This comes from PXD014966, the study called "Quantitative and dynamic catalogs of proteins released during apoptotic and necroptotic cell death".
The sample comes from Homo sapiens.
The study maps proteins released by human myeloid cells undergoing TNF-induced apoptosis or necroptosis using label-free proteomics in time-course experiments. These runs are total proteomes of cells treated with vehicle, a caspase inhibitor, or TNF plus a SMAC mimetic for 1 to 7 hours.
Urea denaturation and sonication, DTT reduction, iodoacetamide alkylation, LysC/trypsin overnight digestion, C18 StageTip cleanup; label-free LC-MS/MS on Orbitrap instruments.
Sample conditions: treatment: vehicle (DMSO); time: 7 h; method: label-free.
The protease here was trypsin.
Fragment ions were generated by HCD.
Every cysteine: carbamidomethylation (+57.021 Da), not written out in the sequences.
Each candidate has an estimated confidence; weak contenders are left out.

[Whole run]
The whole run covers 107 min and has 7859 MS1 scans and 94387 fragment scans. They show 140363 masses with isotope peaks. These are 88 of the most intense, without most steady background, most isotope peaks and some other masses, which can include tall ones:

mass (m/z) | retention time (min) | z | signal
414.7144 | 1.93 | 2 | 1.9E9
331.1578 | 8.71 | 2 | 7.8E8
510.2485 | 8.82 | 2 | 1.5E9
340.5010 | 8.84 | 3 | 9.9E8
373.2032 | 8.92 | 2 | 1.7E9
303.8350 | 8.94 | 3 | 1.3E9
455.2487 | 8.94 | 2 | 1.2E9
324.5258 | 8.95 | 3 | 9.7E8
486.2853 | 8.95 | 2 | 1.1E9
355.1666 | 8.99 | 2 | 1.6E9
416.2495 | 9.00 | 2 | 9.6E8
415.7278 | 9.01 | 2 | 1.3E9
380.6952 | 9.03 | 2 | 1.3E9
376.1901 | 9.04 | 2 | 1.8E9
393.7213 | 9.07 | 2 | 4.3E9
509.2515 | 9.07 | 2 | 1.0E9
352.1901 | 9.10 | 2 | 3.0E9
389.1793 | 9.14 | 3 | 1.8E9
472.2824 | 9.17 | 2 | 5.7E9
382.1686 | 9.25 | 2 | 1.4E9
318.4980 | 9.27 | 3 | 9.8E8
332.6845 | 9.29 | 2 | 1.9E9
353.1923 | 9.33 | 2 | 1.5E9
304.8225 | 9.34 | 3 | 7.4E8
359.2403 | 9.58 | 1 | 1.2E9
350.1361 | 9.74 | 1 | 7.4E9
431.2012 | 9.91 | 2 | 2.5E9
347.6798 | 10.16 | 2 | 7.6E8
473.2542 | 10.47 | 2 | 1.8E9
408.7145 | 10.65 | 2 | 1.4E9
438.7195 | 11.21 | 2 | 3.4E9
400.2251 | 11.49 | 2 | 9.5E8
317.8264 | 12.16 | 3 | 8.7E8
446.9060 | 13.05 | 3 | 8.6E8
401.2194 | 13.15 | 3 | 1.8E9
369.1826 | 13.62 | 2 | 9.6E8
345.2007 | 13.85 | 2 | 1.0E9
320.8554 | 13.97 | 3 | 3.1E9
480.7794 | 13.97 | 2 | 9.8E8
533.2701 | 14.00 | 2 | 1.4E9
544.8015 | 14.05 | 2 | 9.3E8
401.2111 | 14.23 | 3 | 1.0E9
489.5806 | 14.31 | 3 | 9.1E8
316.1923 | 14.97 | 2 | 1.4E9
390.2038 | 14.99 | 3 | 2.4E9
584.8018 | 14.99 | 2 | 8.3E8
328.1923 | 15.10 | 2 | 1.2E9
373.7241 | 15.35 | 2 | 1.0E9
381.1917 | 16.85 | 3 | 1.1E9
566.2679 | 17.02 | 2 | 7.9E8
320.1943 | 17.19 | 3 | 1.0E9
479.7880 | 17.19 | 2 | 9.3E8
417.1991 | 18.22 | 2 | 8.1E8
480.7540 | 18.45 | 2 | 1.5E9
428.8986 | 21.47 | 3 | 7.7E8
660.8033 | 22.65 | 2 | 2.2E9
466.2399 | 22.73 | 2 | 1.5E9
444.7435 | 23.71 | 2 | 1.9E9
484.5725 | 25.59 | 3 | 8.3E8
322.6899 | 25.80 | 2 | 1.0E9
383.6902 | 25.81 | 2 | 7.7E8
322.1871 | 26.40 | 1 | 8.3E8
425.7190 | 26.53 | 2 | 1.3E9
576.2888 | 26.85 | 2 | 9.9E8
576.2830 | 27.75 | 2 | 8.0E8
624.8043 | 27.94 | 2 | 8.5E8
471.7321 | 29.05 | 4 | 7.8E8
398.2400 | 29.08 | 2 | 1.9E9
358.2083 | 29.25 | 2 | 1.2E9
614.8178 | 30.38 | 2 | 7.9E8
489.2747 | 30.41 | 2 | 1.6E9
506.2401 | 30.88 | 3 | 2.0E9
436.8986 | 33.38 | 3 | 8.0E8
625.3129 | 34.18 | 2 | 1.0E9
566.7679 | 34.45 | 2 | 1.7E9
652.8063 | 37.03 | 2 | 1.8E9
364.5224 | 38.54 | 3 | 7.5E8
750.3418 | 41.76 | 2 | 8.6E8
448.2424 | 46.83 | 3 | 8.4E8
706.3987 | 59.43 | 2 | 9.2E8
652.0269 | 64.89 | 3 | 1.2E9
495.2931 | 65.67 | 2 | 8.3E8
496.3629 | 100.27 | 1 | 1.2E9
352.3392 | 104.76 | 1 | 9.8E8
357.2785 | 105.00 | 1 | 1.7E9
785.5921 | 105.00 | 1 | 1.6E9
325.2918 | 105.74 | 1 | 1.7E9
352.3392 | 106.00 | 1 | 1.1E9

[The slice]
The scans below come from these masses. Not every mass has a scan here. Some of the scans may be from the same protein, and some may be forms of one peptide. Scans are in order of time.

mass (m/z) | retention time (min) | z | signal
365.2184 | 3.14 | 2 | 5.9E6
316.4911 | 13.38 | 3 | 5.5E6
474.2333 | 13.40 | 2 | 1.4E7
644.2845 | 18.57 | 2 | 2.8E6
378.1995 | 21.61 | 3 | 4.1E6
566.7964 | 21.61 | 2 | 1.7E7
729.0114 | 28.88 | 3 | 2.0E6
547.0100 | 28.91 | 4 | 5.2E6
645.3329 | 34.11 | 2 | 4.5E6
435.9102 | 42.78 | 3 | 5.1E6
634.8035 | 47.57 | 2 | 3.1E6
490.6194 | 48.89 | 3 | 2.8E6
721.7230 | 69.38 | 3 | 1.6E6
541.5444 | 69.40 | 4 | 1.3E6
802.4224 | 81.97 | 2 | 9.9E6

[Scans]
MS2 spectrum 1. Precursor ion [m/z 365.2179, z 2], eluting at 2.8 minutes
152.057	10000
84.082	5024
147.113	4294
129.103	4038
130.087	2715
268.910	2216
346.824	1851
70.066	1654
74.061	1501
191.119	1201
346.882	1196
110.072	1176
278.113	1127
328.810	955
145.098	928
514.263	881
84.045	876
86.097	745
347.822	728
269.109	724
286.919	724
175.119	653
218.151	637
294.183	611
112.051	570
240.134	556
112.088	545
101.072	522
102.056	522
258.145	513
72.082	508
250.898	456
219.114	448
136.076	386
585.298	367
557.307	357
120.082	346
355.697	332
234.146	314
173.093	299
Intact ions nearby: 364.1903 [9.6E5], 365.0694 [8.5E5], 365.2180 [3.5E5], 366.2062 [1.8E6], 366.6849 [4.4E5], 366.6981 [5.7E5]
Explained peaks:
mz,ion
147.11,y1+
129.10,y1-H2O+
130.09,y1-NH3+
240.13,b2-NH3+
191.12,b4-H2O++
70.07,Imm-P
84.05,Imm-Q-NH3
84.08,Imm-K-NH3
101.07,Imm-Q
Peptide: KQAASPK, 40%

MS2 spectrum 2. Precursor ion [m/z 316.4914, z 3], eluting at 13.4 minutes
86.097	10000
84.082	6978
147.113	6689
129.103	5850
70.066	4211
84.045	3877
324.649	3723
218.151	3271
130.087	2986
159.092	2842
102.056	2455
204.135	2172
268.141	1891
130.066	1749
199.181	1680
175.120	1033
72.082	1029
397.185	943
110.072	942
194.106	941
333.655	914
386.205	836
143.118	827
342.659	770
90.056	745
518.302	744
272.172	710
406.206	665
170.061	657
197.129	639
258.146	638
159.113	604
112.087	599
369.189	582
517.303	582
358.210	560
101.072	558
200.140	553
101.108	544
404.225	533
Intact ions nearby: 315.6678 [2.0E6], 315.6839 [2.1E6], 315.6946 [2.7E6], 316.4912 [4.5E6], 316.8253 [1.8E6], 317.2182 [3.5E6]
Explained peaks:
mz,ion
147.11,y1+
218.15,y2+
404.23,y3+
129.10,y1-H2O+
130.09,y1-NH3+
200.14,y2-H2O+
194.11,y3-NH3++
268.14,b2-H2O+
397.19,b3-H2O+
102.06,a1+
84.05,Imm-E-H2O
84.08,Imm-K-NH3
101.11,Imm-K
112.09,Imm-R-NH3
159.09,Imm-W
Peptide: EREEWAK, 95%

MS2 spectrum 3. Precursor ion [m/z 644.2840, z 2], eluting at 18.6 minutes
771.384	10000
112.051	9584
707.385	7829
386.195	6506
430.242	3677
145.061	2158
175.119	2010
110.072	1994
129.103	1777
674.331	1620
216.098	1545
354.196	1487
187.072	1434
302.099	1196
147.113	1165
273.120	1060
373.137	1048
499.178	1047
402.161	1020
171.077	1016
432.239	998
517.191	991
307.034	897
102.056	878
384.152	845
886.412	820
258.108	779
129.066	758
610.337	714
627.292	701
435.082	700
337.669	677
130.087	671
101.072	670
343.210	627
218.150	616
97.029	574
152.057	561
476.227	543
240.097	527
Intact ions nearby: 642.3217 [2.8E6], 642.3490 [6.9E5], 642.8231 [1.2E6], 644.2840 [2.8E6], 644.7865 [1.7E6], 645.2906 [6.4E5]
Explained peaks:
mz,ion
175.12,y1+
430.24,y4+
674.33,y6+
337.67,y6++
771.38,y7+
386.20,y7++
886.41,y8+
145.06,b2+
216.10,b3+
273.12,b4+
402.16,b5+
517.19,b6+
707.39,y7-CH4SO+
354.20,y7-CH4SO++
384.15,b5-H2O+
499.18,b6-H2O+
101.07,internal GA-CO
129.07,internal GA
187.07,internal GE
240.10,internal AGE-H2O
258.11,internal AGE
302.10,internal GED
373.14,internal AGED
102.06,Imm-E
Peptide: SGAGEDPPM(+15.99)PASR, 99%

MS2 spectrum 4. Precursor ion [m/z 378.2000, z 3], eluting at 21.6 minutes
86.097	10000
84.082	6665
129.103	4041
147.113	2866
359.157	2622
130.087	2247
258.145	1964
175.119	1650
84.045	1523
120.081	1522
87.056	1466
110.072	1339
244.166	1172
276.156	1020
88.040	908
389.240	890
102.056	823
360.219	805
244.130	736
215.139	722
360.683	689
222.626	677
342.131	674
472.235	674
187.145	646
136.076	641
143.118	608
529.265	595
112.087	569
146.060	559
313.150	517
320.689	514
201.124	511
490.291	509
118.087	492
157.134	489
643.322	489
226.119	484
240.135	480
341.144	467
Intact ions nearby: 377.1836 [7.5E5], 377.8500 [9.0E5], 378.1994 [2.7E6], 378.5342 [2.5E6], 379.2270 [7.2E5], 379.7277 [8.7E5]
Explained peaks:
mz,ion
147.11,y1+
276.16,y2+
389.24,y3+
490.29,y4+
244.13,b2+
359.16,b3+
529.27,b5+
129.10,y1-H2O+
130.09,y1-NH3+
258.15,y2-H2O+
226.12,b2-H2O+
341.14,b3-H2O+
342.13,b3-NH3+
313.15,b6-H2O++
187.15,internal TL-CO
215.14,internal TL
84.05,Imm-E-H2O
84.08,Imm-K-NH3
86.10,Imm-L/I
87.06,Imm-N
88.04,Imm-D
102.06,Imm-E
Peptide: KDDLGNTLEK, 99%

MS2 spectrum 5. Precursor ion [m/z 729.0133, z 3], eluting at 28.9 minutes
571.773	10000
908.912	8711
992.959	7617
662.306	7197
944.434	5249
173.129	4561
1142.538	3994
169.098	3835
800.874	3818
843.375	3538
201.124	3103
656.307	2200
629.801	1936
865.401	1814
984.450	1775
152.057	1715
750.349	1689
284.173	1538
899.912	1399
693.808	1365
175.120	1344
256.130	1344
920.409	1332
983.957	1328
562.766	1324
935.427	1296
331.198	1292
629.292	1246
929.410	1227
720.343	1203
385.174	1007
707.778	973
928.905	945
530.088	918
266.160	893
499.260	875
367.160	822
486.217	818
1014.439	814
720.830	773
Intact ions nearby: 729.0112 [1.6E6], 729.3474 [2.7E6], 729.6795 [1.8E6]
Explained peaks:
mz,ion
284.17,y2+
499.26,y4+
1142.54,y9+
571.77,y9++
629.29,y10++
693.81,y11++
750.35,y12++
800.87,y13++
865.40,y14++
908.91,y15++
944.43,y16++
992.96,y17++
662.31,y17+++
201.12,b2+
266.16,y2-H2O+
562.77,y9-H2O++
899.91,y15-H2O++
935.43,y16-H2O++
983.96,y17-H2O++
984.45,y17-NH3++
173.13,a2+
169.10,internal PA
256.13,internal PAS
385.17,internal PASE
486.22,internal PASET
Peptide: VTPASETLEDPCRTESQHK, 99%

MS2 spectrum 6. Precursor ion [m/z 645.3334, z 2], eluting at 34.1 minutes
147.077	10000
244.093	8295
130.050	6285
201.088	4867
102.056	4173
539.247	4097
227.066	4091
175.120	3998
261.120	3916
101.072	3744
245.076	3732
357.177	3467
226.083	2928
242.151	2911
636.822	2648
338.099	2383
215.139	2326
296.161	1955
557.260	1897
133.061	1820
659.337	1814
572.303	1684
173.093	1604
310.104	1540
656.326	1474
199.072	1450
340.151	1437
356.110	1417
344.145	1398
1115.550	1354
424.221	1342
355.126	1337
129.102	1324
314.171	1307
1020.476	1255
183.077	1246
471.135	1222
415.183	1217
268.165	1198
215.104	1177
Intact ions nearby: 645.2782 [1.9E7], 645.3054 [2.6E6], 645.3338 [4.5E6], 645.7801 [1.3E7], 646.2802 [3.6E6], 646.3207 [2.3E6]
Explained peaks:
mz,ion
175.12,y1+
1020.48,y8+
1115.55,b9+
636.82,p-NH3++
102.06,Imm-E
Peptide: RLPENLYNDR, 60%

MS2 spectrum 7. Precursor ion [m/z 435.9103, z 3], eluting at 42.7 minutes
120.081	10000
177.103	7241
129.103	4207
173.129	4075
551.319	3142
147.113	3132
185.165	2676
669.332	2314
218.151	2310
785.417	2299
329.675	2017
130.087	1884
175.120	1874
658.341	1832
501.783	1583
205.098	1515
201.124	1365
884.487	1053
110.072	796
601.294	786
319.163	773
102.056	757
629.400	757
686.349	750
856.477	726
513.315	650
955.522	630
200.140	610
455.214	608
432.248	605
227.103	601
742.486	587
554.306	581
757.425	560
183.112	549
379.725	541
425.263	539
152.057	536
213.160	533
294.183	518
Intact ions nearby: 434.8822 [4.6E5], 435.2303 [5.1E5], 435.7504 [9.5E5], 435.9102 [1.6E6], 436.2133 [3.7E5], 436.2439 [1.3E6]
Explained peaks:
mz,ion
147.11,y1+
218.15,y2+
501.78,y9++
551.32,y10++
205.10,b2+
129.10,y1-H2O+
130.09,y1-NH3+
200.14,y2-H2O+
201.12,y2-NH3+
884.49,y8-NH3+
177.10,a2+
102.06,Imm-E
120.08,Imm-F
Peptide: GFVTREDLAVAK, 90%

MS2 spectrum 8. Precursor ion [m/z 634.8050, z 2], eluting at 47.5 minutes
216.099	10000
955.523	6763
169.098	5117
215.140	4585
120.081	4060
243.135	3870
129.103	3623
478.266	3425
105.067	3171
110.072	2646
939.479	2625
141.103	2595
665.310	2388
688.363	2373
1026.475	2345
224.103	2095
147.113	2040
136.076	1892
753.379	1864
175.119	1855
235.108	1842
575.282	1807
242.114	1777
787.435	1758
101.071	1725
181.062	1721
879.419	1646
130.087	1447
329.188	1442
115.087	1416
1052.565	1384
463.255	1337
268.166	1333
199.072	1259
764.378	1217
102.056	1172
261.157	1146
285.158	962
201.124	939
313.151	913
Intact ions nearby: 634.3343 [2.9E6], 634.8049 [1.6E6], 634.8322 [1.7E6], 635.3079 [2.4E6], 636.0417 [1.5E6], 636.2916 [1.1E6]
Explained peaks:
mz,ion
147.11,y1+
463.26,y5+
665.31,y7+
764.38,y8+
879.42,y9+
1026.48,y10+
243.14,b2+
129.10,y1-H2O+
130.09,y1-NH3+
215.14,a2+
102.06,Imm-E
120.08,Imm-F
Peptide: LEFDVSDGATSK, 99%

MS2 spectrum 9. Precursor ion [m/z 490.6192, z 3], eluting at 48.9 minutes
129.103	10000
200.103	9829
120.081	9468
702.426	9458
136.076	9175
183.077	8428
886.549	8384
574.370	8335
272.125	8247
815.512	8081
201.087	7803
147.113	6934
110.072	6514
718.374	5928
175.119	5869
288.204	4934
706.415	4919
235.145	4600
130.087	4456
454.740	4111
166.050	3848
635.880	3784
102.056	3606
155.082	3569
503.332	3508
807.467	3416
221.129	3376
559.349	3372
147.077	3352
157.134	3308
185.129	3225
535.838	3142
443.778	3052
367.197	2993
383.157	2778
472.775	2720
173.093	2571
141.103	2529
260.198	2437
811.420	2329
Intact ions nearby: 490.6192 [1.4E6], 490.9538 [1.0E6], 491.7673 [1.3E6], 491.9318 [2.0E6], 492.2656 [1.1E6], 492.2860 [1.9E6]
Explained peaks:
mz,ion
147.11,y1+
503.33,y4+
574.37,y5+
702.43,y6+
815.51,y7+
886.55,y8+
443.78,y8++
535.84,y10++
635.88,y12++
200.10,b2+
129.10,y1-H2O+
130.09,y1-NH3+
183.08,b2-NH3+
383.16,b4-NH3+
272.13,internal AEA
102.06,Imm-E
Peptide: AQAEALALQASLRK, 99%

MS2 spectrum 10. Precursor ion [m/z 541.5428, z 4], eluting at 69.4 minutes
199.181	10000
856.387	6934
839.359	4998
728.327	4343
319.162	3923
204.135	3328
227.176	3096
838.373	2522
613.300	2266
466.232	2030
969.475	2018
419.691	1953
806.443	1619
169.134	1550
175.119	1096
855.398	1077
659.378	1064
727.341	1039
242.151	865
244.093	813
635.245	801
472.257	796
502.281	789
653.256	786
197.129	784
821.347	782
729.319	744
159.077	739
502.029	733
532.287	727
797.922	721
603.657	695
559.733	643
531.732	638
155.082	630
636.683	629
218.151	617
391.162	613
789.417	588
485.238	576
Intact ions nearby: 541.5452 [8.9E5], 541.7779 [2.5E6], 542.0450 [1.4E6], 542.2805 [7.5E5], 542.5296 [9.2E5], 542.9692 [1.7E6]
Explained peaks:
mz,ion
218.15,y2+
659.38,y6+
806.44,y7+
472.26,y8++
797.92,y14++
532.29,y14+++
603.66,y16+++
636.68,y17+++
502.03,y18++++
159.08,b2+
789.42,b8-H2O+
502.28,y18++++ isotope
Peptide: TGPVTLHTQTAIHFAEQIAK, 90%

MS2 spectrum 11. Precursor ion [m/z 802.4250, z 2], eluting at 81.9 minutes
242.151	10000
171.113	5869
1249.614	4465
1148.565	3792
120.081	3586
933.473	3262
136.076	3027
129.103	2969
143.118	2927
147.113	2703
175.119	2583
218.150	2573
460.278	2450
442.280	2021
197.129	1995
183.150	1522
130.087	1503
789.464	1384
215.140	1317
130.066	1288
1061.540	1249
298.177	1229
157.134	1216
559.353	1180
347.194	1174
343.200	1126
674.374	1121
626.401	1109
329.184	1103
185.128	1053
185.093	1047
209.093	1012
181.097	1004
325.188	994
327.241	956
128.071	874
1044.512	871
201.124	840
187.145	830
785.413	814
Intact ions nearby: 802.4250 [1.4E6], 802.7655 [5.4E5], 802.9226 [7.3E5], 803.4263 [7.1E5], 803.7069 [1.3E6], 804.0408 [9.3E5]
Explained peaks:
mz,ion
147.11,y1+
218.15,y2+
347.19,y3+
460.28,y4+
674.37,y6+
933.47,y8+
1061.54,y9+
1148.57,y10+
1249.61,y11+
171.11,b2+
242.15,b3+
129.10,y1-H2O+
130.09,y1-NH3+
201.12,y2-NH3+
329.18,y3-H2O+
785.41,y7-NH3+
1044.51,y9-NH3+
143.12,a2+
157.13,internal LA-CO
185.13,internal LA
187.15,internal LT-CO
197.13,internal LT-H2O
215.14,internal LT
Peptide: GLALTSQMQDVLEAK, 99%

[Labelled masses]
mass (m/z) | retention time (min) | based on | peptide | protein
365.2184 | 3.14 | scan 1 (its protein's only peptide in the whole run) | KQAASPK (only a guess) | SLC26A6, if the peptide is right (rests on one peptide)
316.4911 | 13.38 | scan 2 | EREEWAK | UQCRB
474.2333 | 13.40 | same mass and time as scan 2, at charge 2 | EREEWAK | UQCRB
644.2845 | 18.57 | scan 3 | SGAGEDPPM(+15.99)PASR | TACC3
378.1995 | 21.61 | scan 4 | KDDLGNTLEK | a variant or close relative of MACROH2A1
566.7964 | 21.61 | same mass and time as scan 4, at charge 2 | KDDLGNTLEK | a variant or close relative of MACROH2A1
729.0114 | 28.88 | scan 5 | VTPASETLEDPCRTESQHK | TACC3
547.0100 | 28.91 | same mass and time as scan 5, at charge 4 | VTPASETLEDPCRTESQHK | TACC3
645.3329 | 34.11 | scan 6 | RLPENLYNDR (uncertain) | UQCRB, if the peptide is right
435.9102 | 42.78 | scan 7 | GFVTREDLAVAK | RAB44
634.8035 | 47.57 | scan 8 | LEFDVSDGATSK | TACC3
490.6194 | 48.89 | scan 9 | AQAEALALQASLRK | TACC3
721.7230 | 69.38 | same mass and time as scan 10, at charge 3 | TGPVTLHTQTAIHFAEQIAK | RTCA
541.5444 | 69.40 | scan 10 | TGPVTLHTQTAIHFAEQIAK | RTCA
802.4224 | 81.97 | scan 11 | GLALTSQMQDVLEAK | RAB44

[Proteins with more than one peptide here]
- Scans 3, 5, 8 and 9: 4 peptides of Transforming acidic coiled-coil-containing protein 3 (TACC3, Q9Y6A5). These scans cover residues 195-213, 338-349, 388-400 and 789-802 of its 838 residues.
- Scans 7 and 11: 2 peptides of Ras-related protein Rab-44 (RAB44, Q7Z6P3). These scans cover residues 61-72 and 249-263 of its 1021 residues.